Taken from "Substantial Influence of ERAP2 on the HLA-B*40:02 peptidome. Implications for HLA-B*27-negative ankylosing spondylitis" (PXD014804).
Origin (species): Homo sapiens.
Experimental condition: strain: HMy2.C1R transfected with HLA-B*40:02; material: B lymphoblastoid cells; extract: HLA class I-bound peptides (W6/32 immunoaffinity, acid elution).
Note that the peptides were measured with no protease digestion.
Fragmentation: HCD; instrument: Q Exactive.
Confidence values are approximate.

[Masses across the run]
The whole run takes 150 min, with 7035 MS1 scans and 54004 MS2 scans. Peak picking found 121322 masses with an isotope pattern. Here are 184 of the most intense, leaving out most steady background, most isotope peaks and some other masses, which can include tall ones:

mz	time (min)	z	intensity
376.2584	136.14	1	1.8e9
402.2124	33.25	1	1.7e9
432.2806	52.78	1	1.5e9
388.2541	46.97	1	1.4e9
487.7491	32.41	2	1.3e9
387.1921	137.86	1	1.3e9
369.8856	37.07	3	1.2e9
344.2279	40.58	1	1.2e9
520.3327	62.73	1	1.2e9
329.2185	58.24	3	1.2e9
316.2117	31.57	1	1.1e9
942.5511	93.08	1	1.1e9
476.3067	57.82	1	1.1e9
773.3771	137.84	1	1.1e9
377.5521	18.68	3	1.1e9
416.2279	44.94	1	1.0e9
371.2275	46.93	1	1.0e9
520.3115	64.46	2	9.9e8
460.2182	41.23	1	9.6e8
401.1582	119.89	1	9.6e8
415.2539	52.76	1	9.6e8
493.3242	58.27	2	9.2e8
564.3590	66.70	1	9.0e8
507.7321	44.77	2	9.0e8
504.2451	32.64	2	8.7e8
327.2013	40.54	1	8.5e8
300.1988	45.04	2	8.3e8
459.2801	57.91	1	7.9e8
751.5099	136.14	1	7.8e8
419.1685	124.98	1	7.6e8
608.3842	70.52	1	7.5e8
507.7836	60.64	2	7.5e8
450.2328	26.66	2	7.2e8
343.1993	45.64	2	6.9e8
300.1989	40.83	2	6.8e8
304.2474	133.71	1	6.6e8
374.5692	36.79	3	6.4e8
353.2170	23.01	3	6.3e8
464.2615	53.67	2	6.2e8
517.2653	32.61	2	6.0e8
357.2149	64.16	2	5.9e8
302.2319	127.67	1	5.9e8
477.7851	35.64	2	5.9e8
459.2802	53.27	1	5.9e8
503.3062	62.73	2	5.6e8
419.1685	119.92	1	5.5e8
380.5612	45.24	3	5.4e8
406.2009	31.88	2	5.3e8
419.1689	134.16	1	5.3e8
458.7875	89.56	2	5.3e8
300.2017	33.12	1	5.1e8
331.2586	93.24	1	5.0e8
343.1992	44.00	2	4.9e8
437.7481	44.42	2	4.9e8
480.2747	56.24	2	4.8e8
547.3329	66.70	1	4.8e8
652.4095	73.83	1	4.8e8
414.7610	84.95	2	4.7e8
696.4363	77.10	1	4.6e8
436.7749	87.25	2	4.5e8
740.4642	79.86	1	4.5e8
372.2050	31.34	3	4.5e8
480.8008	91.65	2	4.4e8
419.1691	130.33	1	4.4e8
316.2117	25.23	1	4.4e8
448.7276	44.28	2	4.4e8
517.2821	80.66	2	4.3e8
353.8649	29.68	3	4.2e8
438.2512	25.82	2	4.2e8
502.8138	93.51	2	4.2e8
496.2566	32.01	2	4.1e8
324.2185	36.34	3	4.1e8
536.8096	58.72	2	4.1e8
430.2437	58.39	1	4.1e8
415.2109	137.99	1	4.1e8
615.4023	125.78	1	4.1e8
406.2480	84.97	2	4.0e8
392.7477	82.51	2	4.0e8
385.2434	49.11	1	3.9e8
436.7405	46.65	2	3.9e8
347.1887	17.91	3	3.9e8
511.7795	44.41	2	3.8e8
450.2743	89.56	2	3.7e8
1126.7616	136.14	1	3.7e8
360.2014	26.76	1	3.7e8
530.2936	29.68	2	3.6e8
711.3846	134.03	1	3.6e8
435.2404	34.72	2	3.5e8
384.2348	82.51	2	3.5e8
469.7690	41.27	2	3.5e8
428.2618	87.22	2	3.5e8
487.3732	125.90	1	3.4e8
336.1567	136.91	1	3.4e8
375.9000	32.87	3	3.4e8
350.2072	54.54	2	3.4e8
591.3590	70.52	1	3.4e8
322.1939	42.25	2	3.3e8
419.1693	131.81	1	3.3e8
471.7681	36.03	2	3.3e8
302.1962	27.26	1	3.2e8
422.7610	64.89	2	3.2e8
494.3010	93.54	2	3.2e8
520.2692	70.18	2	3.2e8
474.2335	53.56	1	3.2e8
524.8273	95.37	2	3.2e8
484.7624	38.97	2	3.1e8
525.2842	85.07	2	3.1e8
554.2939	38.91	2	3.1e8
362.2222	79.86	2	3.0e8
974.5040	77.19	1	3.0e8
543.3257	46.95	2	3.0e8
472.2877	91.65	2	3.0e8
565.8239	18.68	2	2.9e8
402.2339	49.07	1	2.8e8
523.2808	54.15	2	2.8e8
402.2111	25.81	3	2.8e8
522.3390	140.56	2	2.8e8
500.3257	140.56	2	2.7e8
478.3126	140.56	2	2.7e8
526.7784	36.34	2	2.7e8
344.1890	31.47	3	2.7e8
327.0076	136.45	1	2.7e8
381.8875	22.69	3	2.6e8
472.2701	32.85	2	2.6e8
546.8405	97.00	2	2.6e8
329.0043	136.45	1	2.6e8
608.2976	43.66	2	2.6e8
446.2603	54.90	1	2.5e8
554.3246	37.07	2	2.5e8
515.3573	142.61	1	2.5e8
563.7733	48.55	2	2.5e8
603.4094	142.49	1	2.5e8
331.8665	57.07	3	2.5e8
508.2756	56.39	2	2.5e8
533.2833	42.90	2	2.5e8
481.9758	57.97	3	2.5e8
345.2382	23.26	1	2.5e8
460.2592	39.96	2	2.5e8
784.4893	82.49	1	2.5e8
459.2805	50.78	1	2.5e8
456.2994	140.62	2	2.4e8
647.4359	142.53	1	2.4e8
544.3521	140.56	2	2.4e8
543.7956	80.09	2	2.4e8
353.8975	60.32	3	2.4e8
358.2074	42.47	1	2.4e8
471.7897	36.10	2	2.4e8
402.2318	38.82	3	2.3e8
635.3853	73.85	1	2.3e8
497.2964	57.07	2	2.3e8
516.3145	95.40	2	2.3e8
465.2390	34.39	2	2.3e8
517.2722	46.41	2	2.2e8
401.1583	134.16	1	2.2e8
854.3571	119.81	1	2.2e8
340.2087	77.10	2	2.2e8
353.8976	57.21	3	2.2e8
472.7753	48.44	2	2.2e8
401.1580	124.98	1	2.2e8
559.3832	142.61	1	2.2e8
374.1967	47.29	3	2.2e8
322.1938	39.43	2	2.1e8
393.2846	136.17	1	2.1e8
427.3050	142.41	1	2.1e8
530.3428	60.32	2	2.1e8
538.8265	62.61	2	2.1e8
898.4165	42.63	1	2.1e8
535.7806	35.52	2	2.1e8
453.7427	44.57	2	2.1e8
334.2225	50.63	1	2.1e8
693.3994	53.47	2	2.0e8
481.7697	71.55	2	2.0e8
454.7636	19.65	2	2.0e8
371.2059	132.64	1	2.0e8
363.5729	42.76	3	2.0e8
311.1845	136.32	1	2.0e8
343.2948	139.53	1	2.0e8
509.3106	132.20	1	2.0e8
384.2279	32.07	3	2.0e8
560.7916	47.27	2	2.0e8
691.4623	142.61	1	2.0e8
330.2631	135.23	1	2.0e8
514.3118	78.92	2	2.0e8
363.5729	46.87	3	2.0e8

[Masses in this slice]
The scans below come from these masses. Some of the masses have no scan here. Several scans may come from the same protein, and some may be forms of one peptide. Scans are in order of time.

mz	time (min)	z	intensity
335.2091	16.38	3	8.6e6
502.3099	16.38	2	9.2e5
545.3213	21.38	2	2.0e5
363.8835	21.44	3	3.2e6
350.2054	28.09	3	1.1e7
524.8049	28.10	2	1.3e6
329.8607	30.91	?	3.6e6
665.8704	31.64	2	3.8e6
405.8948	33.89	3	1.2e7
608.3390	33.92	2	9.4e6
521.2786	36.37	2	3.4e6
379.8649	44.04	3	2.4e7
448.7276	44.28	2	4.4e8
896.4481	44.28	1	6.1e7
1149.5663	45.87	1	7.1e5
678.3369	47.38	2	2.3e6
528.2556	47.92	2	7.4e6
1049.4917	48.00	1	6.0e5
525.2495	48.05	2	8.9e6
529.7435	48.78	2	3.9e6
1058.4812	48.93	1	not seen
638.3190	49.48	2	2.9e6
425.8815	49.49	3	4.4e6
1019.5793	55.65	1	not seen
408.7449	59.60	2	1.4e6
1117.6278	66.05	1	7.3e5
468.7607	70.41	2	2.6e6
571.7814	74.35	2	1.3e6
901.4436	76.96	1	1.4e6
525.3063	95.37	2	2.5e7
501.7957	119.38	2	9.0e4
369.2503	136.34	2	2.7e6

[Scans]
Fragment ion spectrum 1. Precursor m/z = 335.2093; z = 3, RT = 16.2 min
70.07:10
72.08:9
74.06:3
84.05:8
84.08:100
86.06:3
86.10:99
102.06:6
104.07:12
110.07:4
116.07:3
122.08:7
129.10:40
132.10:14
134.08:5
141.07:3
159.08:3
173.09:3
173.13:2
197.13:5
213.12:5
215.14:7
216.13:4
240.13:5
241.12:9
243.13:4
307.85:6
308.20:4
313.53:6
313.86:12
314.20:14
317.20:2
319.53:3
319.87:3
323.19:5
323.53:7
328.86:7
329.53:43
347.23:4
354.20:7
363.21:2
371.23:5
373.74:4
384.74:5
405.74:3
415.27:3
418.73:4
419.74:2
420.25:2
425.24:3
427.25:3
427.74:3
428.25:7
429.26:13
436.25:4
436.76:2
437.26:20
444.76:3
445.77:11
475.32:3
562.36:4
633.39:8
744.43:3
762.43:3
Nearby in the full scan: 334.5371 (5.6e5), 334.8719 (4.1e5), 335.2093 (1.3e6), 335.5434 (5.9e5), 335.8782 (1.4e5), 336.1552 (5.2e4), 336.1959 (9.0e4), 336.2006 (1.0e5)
First choice: KELASKKSL (99%)
Protein: 2-hydroxyacyl-CoA lyase 1 (HACL1, Q9UJ83)
Assigned peaks: 84.05 [E-H2O immonium], 84.08 [K-NH3 immonium], 86.10 [L/I immonium], 102.06 [E immonium], 132.10 [y1], 213.12 [b4-NH3(2+)], 240.13 [b2-H2O], 241.12 [b2-NH3], 308.20 [y6-H2O(2+)], 317.20 [y6(2+)], 329.53 [precursor-NH3(3+)], 347.23 [y3], 354.20 [b3-NH3], 371.23 [b3], 373.74 [y7(2+)], 384.74 [b7-NH3(2+)], 415.27 [internal ASKK], 425.24 [b4-NH3], 428.25 [b8-NH3(2+)], 429.26 [y8-H2O(2+)], 436.76 [b8(2+)], 475.32 [y4], 562.36 [y5], 633.39 [y6]

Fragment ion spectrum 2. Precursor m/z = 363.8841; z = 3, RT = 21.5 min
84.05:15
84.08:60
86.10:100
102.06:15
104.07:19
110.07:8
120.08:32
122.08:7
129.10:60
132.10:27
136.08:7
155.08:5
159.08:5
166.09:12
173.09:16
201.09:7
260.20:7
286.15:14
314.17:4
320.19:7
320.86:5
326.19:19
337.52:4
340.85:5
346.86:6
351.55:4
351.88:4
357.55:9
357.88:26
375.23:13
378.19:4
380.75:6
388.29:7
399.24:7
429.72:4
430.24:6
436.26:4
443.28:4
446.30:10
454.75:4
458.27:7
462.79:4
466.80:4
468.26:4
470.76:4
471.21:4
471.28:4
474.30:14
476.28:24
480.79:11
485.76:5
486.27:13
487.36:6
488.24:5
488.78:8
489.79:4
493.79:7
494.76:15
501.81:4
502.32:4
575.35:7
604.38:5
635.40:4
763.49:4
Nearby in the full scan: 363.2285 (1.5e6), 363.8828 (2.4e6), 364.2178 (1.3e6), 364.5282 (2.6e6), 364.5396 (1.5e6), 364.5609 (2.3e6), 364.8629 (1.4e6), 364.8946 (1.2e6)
First choice: RELSKTRSL (99%)
Protein: TRIO and F-actin-binding protein (TRIOBP, Q9H2D6)
Assigned peaks: 84.05 [E-H2O immonium], 84.08 [K-NH3 immonium], 86.10 [L/I immonium], 102.06 [E immonium], 132.10 [y1], 286.15 [b2], 357.88 [precursor-H2O(3+)], 375.23 [y3], 399.24 [b3], 436.26 [b7(2+)], 458.27 [y4-H2O], 468.26 [b4-H2O], 476.28 [y4], 486.27 [b4], 604.38 [y5]

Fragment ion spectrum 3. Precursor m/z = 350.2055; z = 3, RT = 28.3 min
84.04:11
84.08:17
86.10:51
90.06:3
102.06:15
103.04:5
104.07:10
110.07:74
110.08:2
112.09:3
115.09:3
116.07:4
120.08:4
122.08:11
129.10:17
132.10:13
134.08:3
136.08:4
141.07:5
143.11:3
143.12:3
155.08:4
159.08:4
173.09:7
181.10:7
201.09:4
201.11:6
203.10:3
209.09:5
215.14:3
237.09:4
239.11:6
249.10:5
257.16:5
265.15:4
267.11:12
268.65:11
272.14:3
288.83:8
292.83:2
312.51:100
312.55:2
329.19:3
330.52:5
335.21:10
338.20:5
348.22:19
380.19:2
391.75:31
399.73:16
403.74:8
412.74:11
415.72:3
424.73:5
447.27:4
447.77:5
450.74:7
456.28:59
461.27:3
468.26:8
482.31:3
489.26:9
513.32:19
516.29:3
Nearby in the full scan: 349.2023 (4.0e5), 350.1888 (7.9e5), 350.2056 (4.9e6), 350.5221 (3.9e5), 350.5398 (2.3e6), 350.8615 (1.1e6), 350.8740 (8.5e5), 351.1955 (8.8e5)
First choice: HELRPGRAL (99%)
Protein: RNA-binding protein 14 (RBM14, Q96PK6)
Assigned peaks: 84.04 [E-H2O immonium], 86.10 [L/I immonium], 102.06 [E immonium], 110.07 [H immonium], 112.09 [R-NH3 immonium], 132.10 [y1], 155.08 [internal PG], 239.11 [a2], 249.10 [b2-H2O], 257.16 [y5(2+)], 267.11 [b2], 268.65 [b4(2+)], 335.21 [y6(2+)], 380.19 [b3], 391.75 [y7(2+)], 447.27 [y8-H2O(2+)], 450.74 [b8-NH3(2+)], 456.28 [y8(2+)], 513.32 [y5]

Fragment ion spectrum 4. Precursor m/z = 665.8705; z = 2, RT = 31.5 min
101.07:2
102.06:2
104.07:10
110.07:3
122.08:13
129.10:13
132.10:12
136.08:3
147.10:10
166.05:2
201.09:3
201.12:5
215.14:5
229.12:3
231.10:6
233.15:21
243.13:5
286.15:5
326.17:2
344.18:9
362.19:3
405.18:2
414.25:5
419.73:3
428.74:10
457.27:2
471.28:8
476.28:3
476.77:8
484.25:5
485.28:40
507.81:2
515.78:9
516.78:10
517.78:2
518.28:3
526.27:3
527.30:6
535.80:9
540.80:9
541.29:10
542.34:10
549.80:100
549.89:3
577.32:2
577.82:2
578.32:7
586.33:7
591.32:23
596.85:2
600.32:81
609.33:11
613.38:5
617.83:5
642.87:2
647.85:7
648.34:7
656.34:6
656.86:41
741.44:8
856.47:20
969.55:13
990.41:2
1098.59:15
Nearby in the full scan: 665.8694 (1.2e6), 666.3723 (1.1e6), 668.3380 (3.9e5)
First choice: REKKAQDIETL (99%)
Protein: Transcription elongation factor SPT6 (SUPT6H, Q7KZ85)
Assigned peaks: 101.07 [Q immonium], 102.06 [E immonium], 132.10 [y1], 201.12 [internal DI-CO], 215.14 [y2-H2O], 229.12 [internal DI], 231.10 [internal ET], 233.15 [y2], 243.13 [internal IE], 286.15 [b2], 344.18 [y3-H2O], 362.19 [y3], 414.25 [b3], 419.73 [b7-H2O(2+)], 428.74 [b7(2+)], 457.27 [y4-H2O], 476.28 [b8-H2O(2+)], 476.77 [b8-NH3(2+)], 485.28 [b8(2+)], 540.80 [b9-H2O(2+)], 541.29 [b9-NH3(2+)], 542.34 [b4], 549.80 [b9(2+)], 591.32 [b10-H2O(2+)], 600.32 [b10(2+)], 613.38 [b5], 656.86 [precursor-H2O(2+)], 741.44 [b6], 856.47 [b7], 969.55 [b8], 1098.59 [b9]

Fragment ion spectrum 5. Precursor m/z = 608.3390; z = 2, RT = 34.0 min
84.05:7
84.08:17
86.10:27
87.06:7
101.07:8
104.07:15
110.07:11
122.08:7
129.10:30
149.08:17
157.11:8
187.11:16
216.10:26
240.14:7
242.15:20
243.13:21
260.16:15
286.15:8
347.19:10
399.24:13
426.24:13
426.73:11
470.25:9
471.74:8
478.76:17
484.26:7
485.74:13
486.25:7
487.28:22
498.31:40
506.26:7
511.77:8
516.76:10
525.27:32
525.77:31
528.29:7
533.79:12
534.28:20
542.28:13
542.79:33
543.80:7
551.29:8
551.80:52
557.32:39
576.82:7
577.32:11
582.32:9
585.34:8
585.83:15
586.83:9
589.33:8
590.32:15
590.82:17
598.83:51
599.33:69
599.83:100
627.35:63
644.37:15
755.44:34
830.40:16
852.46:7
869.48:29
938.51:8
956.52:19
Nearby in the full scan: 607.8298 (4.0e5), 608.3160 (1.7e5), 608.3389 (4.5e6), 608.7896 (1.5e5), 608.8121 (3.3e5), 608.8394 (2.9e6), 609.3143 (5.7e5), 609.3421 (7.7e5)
First choice: RELVEKNSQL (99%)
Protein: TSC22 domain family protein 3 (TSC22D3, Q99576)
Assigned peaks: 84.05 [E-H2O immonium], 84.08 [K-NH3 immonium], 86.10 [L/I immonium], 87.06 [N immonium], 101.07 [Q immonium], 216.10 [internal SQ], 242.15 [y2-H2O], 243.13 [y2-NH3], 260.16 [y2], 286.15 [b2], 347.19 [y3], 399.24 [b3], 426.24 [b7-H2O(2+)], 426.73 [b7-NH3(2+)], 470.25 [b8-NH3(2+)], 478.76 [b8(2+)], 498.31 [b4], 533.79 [b9-H2O(2+)], 542.79 [b9(2+)], 589.33 [y5], 599.33 [precursor-H2O(2+)], 599.83 [precursor-NH3(2+)], 627.35 [b5], 755.44 [b6], 852.46 [b7-NH3], 869.48 [b7], 938.51 [b8-H2O], 956.52 [b8]

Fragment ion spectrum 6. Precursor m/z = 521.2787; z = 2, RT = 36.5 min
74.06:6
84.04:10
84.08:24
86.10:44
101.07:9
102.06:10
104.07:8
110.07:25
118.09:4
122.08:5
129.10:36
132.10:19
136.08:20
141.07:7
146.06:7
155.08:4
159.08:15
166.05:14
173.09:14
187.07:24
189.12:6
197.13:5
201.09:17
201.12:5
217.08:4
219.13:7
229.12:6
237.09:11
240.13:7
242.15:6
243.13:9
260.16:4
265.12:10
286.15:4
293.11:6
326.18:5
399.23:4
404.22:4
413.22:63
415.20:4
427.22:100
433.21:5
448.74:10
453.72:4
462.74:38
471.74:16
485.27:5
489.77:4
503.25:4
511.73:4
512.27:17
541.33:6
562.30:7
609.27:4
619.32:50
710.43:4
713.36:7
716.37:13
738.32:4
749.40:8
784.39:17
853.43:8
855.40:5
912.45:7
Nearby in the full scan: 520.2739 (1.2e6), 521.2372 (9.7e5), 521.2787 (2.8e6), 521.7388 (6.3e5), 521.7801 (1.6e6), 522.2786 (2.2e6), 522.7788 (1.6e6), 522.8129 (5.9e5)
First choice: REIYGPHAV (99%)
Protein: Protein mono-ADP-ribosyltransferase PARP8 (PARP8, Q8N3A8)
Assigned peaks: 84.04 [E-H2O immonium], 86.10 [L/I immonium], 102.06 [E immonium], 110.07 [H immonium], 118.09 [y1], 136.08 [Y immonium], 155.08 [internal GP], 189.12 [y2], 243.13 [internal EI], 286.15 [b2], 326.18 [y3], 399.23 [b3], 427.22 [b7(2+)], 462.74 [b8(2+)], 512.27 [precursor-H2O(2+)], 562.30 [b4], 619.32 [b5], 716.37 [b6], 853.43 [b7]

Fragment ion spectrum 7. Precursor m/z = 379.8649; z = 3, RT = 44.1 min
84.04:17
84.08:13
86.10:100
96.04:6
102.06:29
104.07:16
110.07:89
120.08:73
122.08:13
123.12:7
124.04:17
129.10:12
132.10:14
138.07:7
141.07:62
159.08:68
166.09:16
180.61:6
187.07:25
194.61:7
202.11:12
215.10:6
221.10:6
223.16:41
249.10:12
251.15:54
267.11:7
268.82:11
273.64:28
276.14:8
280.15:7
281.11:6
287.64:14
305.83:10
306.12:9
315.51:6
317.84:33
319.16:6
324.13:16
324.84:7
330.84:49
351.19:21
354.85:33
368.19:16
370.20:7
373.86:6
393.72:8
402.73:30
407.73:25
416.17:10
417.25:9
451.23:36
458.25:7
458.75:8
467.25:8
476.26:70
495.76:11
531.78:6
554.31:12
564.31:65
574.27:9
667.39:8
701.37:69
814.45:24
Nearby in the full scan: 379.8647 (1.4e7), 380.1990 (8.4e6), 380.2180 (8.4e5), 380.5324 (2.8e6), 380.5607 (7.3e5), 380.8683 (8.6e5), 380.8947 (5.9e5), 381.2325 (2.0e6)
First choice: GEHLHIREF (99%)
Protein: Mitogen-activated protein kinase kinase kinase 14 (MAP3K14, Q99558)
Assigned peaks: 84.04 [E-H2O immonium], 86.10 [L/I immonium], 102.06 [E immonium], 110.07 [H immonium], 120.08 [F immonium], 159.08 [a2], 166.09 [y1], 187.07 [b2], 223.16 [internal HL-CO], 249.10 [internal EH-H2O], 251.15 [internal HL], 267.11 [internal EH], 287.64 [b5(2+)], 306.12 [b3-H2O], 317.84 [y7(3+)], 324.13 [b3], 351.19 [y5(2+)], 373.86 [precursor-H2O(3+)], 407.73 [y6(2+)], 451.23 [y3], 467.25 [y7-H2O(2+)], 476.26 [y7(2+)], 531.78 [y8-H2O(2+)], 564.31 [y4], 574.27 [b5], 701.37 [y5], 814.45 [y6]

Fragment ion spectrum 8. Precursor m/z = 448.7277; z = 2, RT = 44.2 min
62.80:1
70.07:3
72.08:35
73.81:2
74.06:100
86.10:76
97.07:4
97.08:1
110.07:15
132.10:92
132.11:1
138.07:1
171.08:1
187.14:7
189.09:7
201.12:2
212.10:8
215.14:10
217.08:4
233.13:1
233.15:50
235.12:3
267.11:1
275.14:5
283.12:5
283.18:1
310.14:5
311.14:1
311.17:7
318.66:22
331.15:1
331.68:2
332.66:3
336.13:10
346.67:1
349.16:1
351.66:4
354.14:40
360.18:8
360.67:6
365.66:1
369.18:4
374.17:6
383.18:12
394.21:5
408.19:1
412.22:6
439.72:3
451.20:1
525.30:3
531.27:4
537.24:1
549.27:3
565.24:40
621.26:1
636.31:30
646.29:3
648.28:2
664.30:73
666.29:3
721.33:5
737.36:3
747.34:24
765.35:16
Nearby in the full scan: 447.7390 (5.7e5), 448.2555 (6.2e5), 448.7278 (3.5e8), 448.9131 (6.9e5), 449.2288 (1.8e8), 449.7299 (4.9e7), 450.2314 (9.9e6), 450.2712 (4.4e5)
First choice: SEHPNVTL (99%)
Protein: DNA dC->dU-editing enzyme APOBEC-3B (APOBEC3B, Q9UH17)
Assigned peaks: 70.07 [P immonium], 72.08 [V immonium], 74.06 [T immonium], 86.10 [L/I immonium], 110.07 [H immonium], 132.10 [y1], 189.09 [a2], 201.12 [internal VT], 212.10 [internal PN], 215.14 [y2-H2O], 217.08 [b2], 233.15 [y2], 235.12 [internal HP], 267.11 [internal EH], 283.12 [b5(2+)], 311.17 [internal PNV], 331.68 [y6-H2O(2+)], 332.66 [b6(2+)], 336.13 [b3-H2O], 349.16 [internal HPN], 354.14 [b3], 374.17 [b7-H2O(2+)], 383.18 [b7(2+)], 412.22 [internal PNVT], 439.72 [precursor-H2O(2+)], 451.20 [b4], 525.30 [y5-H2O], 537.24 [a5], 565.24 [b5], 636.31 [a6], 646.29 [b6-H2O], 664.30 [b6], 737.36 [a7], 747.34 [b7-H2O], 765.35 [b7]

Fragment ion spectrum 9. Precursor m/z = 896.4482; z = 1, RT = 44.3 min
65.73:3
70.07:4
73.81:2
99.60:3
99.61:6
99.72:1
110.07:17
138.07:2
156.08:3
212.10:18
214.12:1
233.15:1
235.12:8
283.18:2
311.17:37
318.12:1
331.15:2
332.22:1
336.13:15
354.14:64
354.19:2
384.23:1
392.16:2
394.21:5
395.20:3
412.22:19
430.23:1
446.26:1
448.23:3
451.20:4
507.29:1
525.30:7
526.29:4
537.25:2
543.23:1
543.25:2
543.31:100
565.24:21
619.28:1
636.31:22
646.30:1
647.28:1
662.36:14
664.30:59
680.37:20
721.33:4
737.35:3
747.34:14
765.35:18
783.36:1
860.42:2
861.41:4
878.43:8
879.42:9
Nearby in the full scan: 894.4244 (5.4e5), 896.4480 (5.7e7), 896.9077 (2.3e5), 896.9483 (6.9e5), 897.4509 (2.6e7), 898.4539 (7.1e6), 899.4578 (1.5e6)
The same neutral mass as scan 8, at another charge and at about the same time. Recurring here: scan 8's b3, b4, b5, b6, b7 and y2.
First choice: SEHPNVTL (99%)
Protein: DNA dC->dU-editing enzyme APOBEC-3B (APOBEC3B, Q9UH17)
Assigned peaks: 70.07 [P immonium], 110.07 [H immonium], 212.10 [internal PN], 214.12 [internal NV], 233.15 [y2], 235.12 [internal HP], 311.17 [internal PNV], 332.22 [y3], 354.14 [b3], 412.22 [internal PNVT], 446.26 [y4], 448.23 [internal HPNV], 451.20 [b4], 525.30 [y5-H2O], 537.25 [a5], 543.31 [y5], 565.24 [b5], 636.31 [a6], 646.30 [b6-H2O], 647.28 [b6-NH3], 662.36 [y6-H2O], 664.30 [b6], 680.37 [y6], 737.35 [a7], 747.34 [b7-H2O], 765.35 [b7], 878.43 [precursor-H2O], 879.42 [precursor-NH3]

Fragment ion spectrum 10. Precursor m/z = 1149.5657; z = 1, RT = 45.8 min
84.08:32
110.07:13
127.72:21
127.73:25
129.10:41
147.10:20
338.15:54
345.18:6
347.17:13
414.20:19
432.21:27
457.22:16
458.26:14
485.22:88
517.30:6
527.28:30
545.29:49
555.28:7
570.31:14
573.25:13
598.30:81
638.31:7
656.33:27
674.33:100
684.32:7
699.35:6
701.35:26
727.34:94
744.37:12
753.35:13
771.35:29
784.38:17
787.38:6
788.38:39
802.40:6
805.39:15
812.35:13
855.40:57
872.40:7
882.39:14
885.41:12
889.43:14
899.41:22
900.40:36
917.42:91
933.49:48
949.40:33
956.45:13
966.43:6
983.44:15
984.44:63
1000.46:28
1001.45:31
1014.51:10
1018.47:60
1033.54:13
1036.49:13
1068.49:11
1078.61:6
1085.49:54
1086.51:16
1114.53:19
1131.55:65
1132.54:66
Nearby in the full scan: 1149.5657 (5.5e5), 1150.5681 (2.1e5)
First choice: SEKSLENETL (99%)
Protein: Eukaryotic translation initiation factor 4B (EIF4B, P23588)
Assigned peaks: 84.08 [K-NH3 immonium], 345.18 [b3], 432.21 [b4], 517.30 [a5], 527.28 [b5-H2O], 545.29 [b5], 656.33 [b6-H2O], 674.33 [b6], 771.35 [b7-NH3], 787.38 [y7-H2O], 788.38 [b7], 805.39 [y7], 899.41 [b8-H2O], 900.40 [b8-NH3], 917.42 [b8], 933.49 [y8], 1000.46 [b9-H2O], 1001.45 [b9-NH3], 1018.47 [b9], 1131.55 [precursor-H2O], 1132.54 [precursor-NH3]

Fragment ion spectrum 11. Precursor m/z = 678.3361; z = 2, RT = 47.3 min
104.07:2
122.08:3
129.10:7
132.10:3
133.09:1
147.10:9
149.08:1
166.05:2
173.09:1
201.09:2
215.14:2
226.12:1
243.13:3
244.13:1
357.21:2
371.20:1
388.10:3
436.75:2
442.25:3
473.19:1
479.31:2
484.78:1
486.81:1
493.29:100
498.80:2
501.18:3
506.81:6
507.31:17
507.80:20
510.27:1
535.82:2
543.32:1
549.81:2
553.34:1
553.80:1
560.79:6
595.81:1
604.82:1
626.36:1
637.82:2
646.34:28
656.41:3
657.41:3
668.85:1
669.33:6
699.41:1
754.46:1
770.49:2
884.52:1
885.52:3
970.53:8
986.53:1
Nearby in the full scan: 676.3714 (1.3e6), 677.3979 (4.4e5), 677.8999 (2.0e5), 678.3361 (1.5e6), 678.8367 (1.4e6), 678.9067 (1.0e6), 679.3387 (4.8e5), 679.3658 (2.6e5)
First choice: none found

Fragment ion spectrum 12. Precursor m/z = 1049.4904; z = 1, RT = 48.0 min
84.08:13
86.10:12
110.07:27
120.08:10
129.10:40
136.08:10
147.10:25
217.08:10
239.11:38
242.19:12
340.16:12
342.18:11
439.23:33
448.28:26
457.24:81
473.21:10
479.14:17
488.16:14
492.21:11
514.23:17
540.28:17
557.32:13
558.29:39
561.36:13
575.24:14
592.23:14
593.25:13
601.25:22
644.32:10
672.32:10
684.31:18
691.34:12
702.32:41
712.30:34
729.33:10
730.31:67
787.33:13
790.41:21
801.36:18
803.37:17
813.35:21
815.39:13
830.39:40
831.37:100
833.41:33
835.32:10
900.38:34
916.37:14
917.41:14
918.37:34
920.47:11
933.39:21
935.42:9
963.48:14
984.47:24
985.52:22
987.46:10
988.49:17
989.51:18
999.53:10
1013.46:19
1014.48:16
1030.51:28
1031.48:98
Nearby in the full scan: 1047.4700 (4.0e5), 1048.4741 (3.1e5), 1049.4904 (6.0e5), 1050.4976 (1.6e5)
First choice: TDFQTHTSL (99%)
Protein: Serine/threonine-protein kinase 11-interacting protein (STK11IP, Q8N1F8)
Assigned peaks: 86.10 [L/I immonium], 110.07 [H immonium], 120.08 [F immonium], 217.08 [b2], 239.11 [internal TH], 340.16 [internal THT], 439.23 [y4-H2O], 457.24 [y4], 492.21 [b4], 540.28 [y5-H2O], 558.29 [y5], 575.24 [b5-H2O], 593.25 [b5], 702.32 [a6], 712.30 [b6-H2O], 730.31 [b6], 803.37 [a7], 813.35 [b7-H2O], 815.39 [y7-H2O], 831.37 [b7], 833.41 [y7], 900.38 [b8-H2O], 1031.48 [precursor-H2O]

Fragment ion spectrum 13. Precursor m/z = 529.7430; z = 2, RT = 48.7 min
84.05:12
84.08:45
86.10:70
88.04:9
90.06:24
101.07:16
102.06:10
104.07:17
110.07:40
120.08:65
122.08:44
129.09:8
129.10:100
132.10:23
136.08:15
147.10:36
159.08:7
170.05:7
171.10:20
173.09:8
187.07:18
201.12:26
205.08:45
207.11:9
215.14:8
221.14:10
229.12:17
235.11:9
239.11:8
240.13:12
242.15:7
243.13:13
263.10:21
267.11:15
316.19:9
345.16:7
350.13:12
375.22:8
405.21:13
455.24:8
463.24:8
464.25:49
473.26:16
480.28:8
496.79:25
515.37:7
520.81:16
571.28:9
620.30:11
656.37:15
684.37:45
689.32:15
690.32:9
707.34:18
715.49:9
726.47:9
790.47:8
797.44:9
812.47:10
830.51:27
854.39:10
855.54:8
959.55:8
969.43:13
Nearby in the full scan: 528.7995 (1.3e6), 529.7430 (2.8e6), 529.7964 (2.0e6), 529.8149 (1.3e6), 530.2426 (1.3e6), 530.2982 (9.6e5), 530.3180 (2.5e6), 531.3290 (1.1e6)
First choice: KEFSQSFDA (99%)
Protein: Ubiquitin carboxyl-terminal hydrolase isozyme L5 (UCHL5, Q9Y5K5)
Assigned peaks: 84.05 [E-H2O immonium], 84.08 [K-NH3 immonium], 88.04 [D immonium], 90.06 [y1], 101.07 [Q immonium], 102.06 [E immonium], 120.08 [F immonium], 187.07 [y2-H2O], 205.08 [y2], 240.13 [b2-H2O], 345.16 [b6-H2O(2+)], 350.13 [internal SFD], 405.21 [b3], 620.30 [b5], 689.32 [b6-H2O], 707.34 [b6], 969.43 [b8]

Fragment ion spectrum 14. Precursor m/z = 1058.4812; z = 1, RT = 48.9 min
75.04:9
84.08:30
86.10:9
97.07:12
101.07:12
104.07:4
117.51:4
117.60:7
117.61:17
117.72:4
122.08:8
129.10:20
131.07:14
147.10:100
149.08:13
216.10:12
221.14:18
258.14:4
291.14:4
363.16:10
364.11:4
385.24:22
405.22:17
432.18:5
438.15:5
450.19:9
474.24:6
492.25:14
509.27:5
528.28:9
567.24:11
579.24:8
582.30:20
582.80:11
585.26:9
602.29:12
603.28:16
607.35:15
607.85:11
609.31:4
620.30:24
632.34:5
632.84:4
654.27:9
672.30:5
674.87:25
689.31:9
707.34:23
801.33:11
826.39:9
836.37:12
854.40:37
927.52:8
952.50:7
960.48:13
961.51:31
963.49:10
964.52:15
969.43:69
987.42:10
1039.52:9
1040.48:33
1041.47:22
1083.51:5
The same neutral mass as scan 13, in a different charge state and at about the same time. Recurring here: scan 13's b3, b5, b6 and b8.
First choice: KEFSQSFDA (99%)
Protein: Ubiquitin carboxyl-terminal hydrolase isozyme L5 (UCHL5, Q9Y5K5)
Assigned peaks: 84.08 [K-NH3 immonium], 101.07 [Q immonium], 258.14 [b2], 405.22 [b3], 450.19 [internal FSQS], 474.24 [b4-H2O], 492.25 [b4], 567.24 [y5], 602.29 [b5-H2O], 603.28 [b5-NH3], 620.30 [b5], 654.27 [y6], 689.31 [b6-H2O], 707.34 [b6], 801.33 [y7], 854.40 [b7], 969.43 [b8], 1040.48 [precursor-H2O], 1041.47 [precursor-NH3]

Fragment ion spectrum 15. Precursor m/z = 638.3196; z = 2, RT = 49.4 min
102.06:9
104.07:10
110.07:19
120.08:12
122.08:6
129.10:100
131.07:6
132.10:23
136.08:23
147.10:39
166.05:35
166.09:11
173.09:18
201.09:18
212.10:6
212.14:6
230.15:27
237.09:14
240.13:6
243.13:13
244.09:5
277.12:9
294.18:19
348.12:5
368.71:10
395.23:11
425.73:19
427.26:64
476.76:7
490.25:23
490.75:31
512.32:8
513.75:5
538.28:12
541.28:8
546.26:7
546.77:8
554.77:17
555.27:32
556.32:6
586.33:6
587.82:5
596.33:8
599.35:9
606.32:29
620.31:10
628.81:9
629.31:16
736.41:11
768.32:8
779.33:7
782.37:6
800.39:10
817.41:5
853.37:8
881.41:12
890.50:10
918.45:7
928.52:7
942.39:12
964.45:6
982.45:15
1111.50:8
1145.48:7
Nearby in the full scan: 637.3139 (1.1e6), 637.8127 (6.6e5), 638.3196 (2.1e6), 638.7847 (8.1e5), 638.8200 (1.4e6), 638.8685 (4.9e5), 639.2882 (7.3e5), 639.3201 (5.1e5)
First choice: AEM[+15.9949]KEYITKF (99%)
Protein: Kinetochore-associated protein DSN1 homolog (DSN1, Q9H410)
Assigned peaks: 102.06 [E immonium], 120.08 [F immonium], 136.08 [Y immonium], 166.09 [y1], 173.09 [a2], 201.09 [b2], 294.18 [y2], 348.12 [b3], 395.23 [y3], 538.28 [y8(2+)], 546.77 [b9-H2O(2+)], 606.32 [precursor-CH4SO(2+)], 629.31 [precursor-H2O(2+)], 768.32 [b6], 817.41 [b7-CH4SO], 881.41 [b7], 918.45 [b8-CH4SO], 928.52 [y7], 964.45 [b8-H2O], 982.45 [b8]

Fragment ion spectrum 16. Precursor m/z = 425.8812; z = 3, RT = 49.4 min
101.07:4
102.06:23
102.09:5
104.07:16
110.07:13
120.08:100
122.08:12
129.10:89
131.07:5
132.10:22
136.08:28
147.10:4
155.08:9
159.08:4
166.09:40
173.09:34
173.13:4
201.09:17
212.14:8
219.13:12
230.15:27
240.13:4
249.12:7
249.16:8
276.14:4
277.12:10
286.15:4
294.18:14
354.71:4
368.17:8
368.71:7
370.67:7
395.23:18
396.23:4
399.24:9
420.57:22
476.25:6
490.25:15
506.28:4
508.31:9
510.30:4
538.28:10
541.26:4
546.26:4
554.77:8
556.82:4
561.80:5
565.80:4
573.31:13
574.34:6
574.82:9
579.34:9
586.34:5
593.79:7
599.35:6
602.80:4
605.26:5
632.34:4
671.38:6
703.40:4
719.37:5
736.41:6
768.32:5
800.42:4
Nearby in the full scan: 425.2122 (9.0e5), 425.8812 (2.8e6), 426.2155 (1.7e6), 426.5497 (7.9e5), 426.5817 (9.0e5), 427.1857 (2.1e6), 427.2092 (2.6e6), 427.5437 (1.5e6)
The same neutral mass as scan 15, at another charge and at about the same time. Recurring here: that scan's b2, b6, y1, y2, y3 and y8(2+).
First choice: AEM[+15.9949]KEYITKF (99%)
Protein: Kinetochore-associated protein DSN1 homolog (DSN1, Q9H410)
Assigned peaks: 102.06 [E immonium], 120.08 [F immonium], 136.08 [Y immonium], 166.09 [y1], 173.09 [a2], 201.09 [b2], 294.18 [y2], 395.23 [y3], 508.31 [y4], 538.28 [y8(2+)], 541.26 [b5-CH4SO], 593.79 [y9-H2O(2+)], 602.80 [y9(2+)], 605.26 [b5], 671.38 [y5], 768.32 [b6], 800.42 [y6]

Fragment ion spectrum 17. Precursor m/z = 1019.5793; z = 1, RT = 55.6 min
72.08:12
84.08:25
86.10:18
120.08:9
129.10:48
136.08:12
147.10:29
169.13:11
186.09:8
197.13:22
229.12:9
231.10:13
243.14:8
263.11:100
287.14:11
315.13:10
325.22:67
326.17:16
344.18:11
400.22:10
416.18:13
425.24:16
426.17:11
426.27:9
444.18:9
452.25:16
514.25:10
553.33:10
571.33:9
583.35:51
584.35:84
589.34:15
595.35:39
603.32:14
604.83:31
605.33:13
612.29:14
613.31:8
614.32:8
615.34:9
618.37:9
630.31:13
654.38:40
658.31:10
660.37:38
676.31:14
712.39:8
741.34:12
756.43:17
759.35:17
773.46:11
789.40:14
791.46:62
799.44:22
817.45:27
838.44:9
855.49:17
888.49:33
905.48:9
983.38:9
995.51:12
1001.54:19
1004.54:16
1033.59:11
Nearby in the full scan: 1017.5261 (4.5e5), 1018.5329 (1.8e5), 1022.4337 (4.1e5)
First choice: VEPVKTYAL (99%)
Protein: N-acetylgalactosamine kinase (GALK2, Q01415)
Assigned peaks: 72.08 [V immonium], 84.08 [K-NH3 immonium], 86.10 [L/I immonium], 136.08 [Y immonium], 229.12 [b2], 325.22 [internal PVK], 326.17 [b3], 425.24 [b4], 426.27 [internal PVKT], 553.33 [b5], 589.34 [internal PVKTY], 595.35 [y5], 654.38 [b6], 660.37 [internal PVKTYA], 773.46 [y7-H2O], 791.46 [y7], 799.44 [b7-H2O], 817.45 [b7]

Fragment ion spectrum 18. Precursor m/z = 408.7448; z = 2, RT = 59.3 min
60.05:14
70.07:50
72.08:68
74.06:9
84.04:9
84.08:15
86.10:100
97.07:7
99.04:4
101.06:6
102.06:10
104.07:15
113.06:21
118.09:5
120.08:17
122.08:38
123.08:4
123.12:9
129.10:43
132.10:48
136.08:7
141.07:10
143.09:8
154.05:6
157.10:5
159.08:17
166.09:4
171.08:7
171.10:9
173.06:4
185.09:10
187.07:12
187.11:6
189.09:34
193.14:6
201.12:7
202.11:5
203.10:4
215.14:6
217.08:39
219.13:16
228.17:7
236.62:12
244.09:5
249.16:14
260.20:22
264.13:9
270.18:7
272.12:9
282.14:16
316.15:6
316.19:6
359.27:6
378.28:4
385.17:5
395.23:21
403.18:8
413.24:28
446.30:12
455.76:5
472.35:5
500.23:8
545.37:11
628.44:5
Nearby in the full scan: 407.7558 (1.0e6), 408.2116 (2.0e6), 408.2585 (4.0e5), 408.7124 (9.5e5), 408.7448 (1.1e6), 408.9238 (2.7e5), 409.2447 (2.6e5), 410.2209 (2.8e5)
First choice: GDVVSVKL (95%)
Protein: TSC22 domain family protein 3 (TSC22D3, Q99576)
Assigned peaks: 60.05 [S immonium], 72.08 [V immonium], 84.08 [K-NH3 immonium], 86.10 [L/I immonium], 132.10 [y1], 173.06 [b2], 215.14 [y4-NH3(2+)], 260.20 [y2], 272.12 [b3], 359.27 [y3], 446.30 [y4], 545.37 [y5]

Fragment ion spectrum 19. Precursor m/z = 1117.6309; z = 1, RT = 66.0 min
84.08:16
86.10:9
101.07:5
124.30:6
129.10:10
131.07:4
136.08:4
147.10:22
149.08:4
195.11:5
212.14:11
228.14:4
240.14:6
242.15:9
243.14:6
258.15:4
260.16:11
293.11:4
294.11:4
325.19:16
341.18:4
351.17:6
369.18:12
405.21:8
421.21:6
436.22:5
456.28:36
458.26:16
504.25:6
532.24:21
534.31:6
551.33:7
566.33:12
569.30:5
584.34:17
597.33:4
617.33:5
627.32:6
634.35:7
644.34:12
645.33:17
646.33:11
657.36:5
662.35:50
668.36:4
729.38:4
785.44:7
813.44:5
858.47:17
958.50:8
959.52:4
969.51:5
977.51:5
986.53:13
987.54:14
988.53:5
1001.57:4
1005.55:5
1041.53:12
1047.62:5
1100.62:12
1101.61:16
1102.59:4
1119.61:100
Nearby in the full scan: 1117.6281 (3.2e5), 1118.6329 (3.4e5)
First choice: KEYIQPVQL (99%)
Protein: Son of sevenless homolog 1 (SOS1, Q07889)
Assigned peaks: 84.08 [K-NH3 immonium], 86.10 [L/I immonium], 101.07 [Q immonium], 136.08 [Y immonium], 242.15 [y2-H2O], 258.15 [b2], 260.16 [y2], 325.19 [internal QPV], 405.21 [internal YIQ], 421.21 [b3], 456.28 [y4], 584.34 [y5], 634.35 [a5], 644.34 [b5-H2O], 645.33 [b5-NH3], 662.35 [b5], 858.47 [b7], 969.51 [b8-NH3], 986.53 [b8]

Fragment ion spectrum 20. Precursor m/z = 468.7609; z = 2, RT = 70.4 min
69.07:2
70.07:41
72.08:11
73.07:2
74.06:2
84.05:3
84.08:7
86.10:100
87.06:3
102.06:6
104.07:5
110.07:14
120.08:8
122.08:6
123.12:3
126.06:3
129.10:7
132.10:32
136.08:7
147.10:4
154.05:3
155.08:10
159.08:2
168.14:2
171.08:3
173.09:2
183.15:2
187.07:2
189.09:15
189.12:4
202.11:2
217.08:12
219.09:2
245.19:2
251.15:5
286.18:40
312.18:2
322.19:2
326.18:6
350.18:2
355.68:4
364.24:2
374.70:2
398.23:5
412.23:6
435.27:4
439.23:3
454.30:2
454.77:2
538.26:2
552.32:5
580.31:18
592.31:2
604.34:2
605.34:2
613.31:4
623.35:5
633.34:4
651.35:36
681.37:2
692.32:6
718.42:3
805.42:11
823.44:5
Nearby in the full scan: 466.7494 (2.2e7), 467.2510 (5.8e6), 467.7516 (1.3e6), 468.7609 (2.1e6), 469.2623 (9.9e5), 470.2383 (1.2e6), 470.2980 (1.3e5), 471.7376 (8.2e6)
First choice: SELHLAPGL (95%)
Protein: Transforming growth factor beta activator LRRC33 (NRROS, Q86YC3)
Assigned peaks: 70.07 [P immonium], 84.05 [E-H2O immonium], 86.10 [L/I immonium], 102.06 [E immonium], 110.07 [H immonium], 132.10 [y1], 155.08 [internal PG], 189.09 [a2], 189.12 [y2], 217.08 [b2], 251.15 [internal LH], 286.18 [y3], 322.19 [internal HLA], 364.24 [internal LHL], 374.70 [b7(2+)], 435.27 [internal LHLA], 552.32 [a5], 580.31 [b5], 623.35 [a6], 633.34 [b6-H2O], 651.35 [b6], 805.42 [b8]

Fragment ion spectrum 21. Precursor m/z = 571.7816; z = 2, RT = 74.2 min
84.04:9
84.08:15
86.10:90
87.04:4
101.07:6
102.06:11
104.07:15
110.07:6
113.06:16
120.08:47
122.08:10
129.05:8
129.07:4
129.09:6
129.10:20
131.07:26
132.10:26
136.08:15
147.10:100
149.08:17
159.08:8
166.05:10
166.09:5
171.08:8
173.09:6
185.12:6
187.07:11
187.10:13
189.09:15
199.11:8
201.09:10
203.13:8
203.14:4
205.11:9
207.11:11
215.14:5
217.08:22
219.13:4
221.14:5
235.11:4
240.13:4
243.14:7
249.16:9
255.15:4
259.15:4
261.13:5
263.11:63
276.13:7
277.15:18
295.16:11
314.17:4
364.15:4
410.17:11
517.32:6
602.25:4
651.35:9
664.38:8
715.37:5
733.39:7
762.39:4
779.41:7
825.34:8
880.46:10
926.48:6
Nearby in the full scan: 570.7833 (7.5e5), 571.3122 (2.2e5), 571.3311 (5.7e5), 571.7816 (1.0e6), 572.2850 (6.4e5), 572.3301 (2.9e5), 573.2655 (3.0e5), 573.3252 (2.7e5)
First choice: TDFQKIFPM[+15.9949] (99%)
Protein: Proteasome subunit beta type-3 (PSMB3, P49720)
Assigned peaks: 84.04 [Q-NH3 immonium], 84.08 [K-NH3 immonium], 86.10 [L/I immonium], 101.07 [Q immonium], 102.06 [y1-CH4SO], 120.08 [F immonium], 166.05 [y1], 189.09 [a2], 199.11 [y2-CH4SO], 217.08 [b2], 263.11 [y2], 364.15 [b3], 410.17 [y3], 517.32 [internal FQKI], 651.35 [y5], 733.39 [b6], 762.39 [y6-NH3], 779.41 [y6], 880.46 [b7], 926.48 [y7]

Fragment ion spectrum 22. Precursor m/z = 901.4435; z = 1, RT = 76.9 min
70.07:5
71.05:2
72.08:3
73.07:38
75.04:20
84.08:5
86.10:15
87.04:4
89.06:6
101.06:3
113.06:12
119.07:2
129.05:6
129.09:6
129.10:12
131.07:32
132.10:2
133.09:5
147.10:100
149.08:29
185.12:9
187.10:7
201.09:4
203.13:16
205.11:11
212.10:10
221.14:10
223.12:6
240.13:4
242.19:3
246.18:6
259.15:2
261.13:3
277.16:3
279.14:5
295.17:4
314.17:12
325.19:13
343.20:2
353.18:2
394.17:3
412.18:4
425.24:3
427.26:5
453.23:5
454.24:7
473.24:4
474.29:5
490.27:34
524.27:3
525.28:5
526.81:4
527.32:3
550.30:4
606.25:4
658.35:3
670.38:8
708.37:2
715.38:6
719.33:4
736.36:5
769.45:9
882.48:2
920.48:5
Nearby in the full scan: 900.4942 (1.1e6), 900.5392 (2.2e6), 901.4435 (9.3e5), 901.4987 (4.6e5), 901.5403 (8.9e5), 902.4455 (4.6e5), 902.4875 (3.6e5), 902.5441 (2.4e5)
First choice: GEGPAPNLF (99%)
Protein: Paraneoplastic antigen Ma1 (PNMA1, Q8ND90)
Assigned peaks: 70.07 [P immonium], 86.10 [L/I immonium], 394.17 [b5-H2O], 412.18 [b5], 473.24 [y4-NH3], 490.27 [y4], 606.25 [b7-NH3], 658.35 [y6], 708.37 [a8], 715.38 [y7], 719.33 [b8-NH3], 736.36 [b8]

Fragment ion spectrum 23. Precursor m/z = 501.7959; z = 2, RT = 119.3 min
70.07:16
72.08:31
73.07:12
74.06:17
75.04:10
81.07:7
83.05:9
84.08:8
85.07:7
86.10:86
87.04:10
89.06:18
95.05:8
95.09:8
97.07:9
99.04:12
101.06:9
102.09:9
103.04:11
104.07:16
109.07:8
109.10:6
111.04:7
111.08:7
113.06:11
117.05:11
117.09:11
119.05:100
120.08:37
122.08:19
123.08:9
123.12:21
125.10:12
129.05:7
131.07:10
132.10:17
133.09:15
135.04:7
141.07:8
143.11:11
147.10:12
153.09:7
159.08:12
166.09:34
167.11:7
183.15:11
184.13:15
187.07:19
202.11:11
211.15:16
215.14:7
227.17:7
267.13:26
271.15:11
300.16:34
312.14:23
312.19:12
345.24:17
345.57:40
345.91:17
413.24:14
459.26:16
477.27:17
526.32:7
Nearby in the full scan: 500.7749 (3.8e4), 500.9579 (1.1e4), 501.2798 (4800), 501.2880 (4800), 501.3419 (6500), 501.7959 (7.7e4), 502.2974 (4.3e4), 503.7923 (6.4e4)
First choice: GELLLPLTF (99%)
Protein: Palmitoyltransferase ZDHHC12 (ZDHHC12, Q96GR4)
Assigned peaks: 70.07 [P immonium], 74.06 [T immonium], 86.10 [L/I immonium], 120.08 [F immonium], 159.08 [a2], 166.09 [y1], 187.07 [b2], 267.13 [y2], 300.16 [b3], 312.19 [internal PLT], 413.24 [b4], 459.26 [y4-H2O], 477.27 [y4], 526.32 [b5]

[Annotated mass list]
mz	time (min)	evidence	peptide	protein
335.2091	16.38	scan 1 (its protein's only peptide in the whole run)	KELASKKSL	HACL1 (rests on one peptide)
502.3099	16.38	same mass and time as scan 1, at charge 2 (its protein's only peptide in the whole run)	KELASKKSL	HACL1 (rests on one peptide)
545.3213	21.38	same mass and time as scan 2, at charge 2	RELSKTRSL	TRIOBP
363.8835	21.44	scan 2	RELSKTRSL	TRIOBP
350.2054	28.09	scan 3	HELRPGRAL	RBM14
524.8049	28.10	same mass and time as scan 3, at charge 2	HELRPGRAL	RBM14
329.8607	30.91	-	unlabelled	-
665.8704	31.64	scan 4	REKKAQDIETL	SUPT6H
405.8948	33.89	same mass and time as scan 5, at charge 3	RELVEKNSQL	TSC22D3
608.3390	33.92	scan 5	RELVEKNSQL	TSC22D3
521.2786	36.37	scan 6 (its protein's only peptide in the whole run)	REIYGPHAV	PARP8 (rests on one peptide)
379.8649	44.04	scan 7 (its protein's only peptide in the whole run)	GEHLHIREF	MAP3K14 (rests on one peptide)
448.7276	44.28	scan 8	SEHPNVTL	APOBEC3B
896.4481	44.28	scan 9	SEHPNVTL	APOBEC3B
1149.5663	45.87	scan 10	SEKSLENETL	EIF4B
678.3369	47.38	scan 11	unlabelled	-
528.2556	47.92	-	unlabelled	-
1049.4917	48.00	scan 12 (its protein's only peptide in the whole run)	TDFQTHTSL	STK11IP (rests on one peptide)
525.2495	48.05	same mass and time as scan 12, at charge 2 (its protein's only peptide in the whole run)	TDFQTHTSL	STK11IP (rests on one peptide)
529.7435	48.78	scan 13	KEFSQSFDA	UCHL5
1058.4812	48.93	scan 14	KEFSQSFDA	UCHL5
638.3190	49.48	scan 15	AEM[+15.9949]KEYITKF	DSN1
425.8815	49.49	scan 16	AEM[+15.9949]KEYITKF	DSN1
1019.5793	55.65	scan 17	VEPVKTYAL	GALK2
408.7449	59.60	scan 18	GDVVSVKL	TSC22D3
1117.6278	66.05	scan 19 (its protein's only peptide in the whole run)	KEYIQPVQL	SOS1 (rests on one peptide)
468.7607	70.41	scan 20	SELHLAPGL	NRROS
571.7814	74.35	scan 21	TDFQKIFPM[+15.9949]	PSMB3
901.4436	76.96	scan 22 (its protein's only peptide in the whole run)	GEGPAPNLF	PNMA1 (rests on one peptide)
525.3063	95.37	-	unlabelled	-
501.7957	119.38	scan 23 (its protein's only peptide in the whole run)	GELLLPLTF	ZDHHC12 (rests on one peptide)
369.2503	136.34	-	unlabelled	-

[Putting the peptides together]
- Scans 5 and 18: 2 peptides of TSC22 domain family protein 3 (TSC22D3, Q99576). These scans cover residues 31-38 and 81-90 of its 134 residues.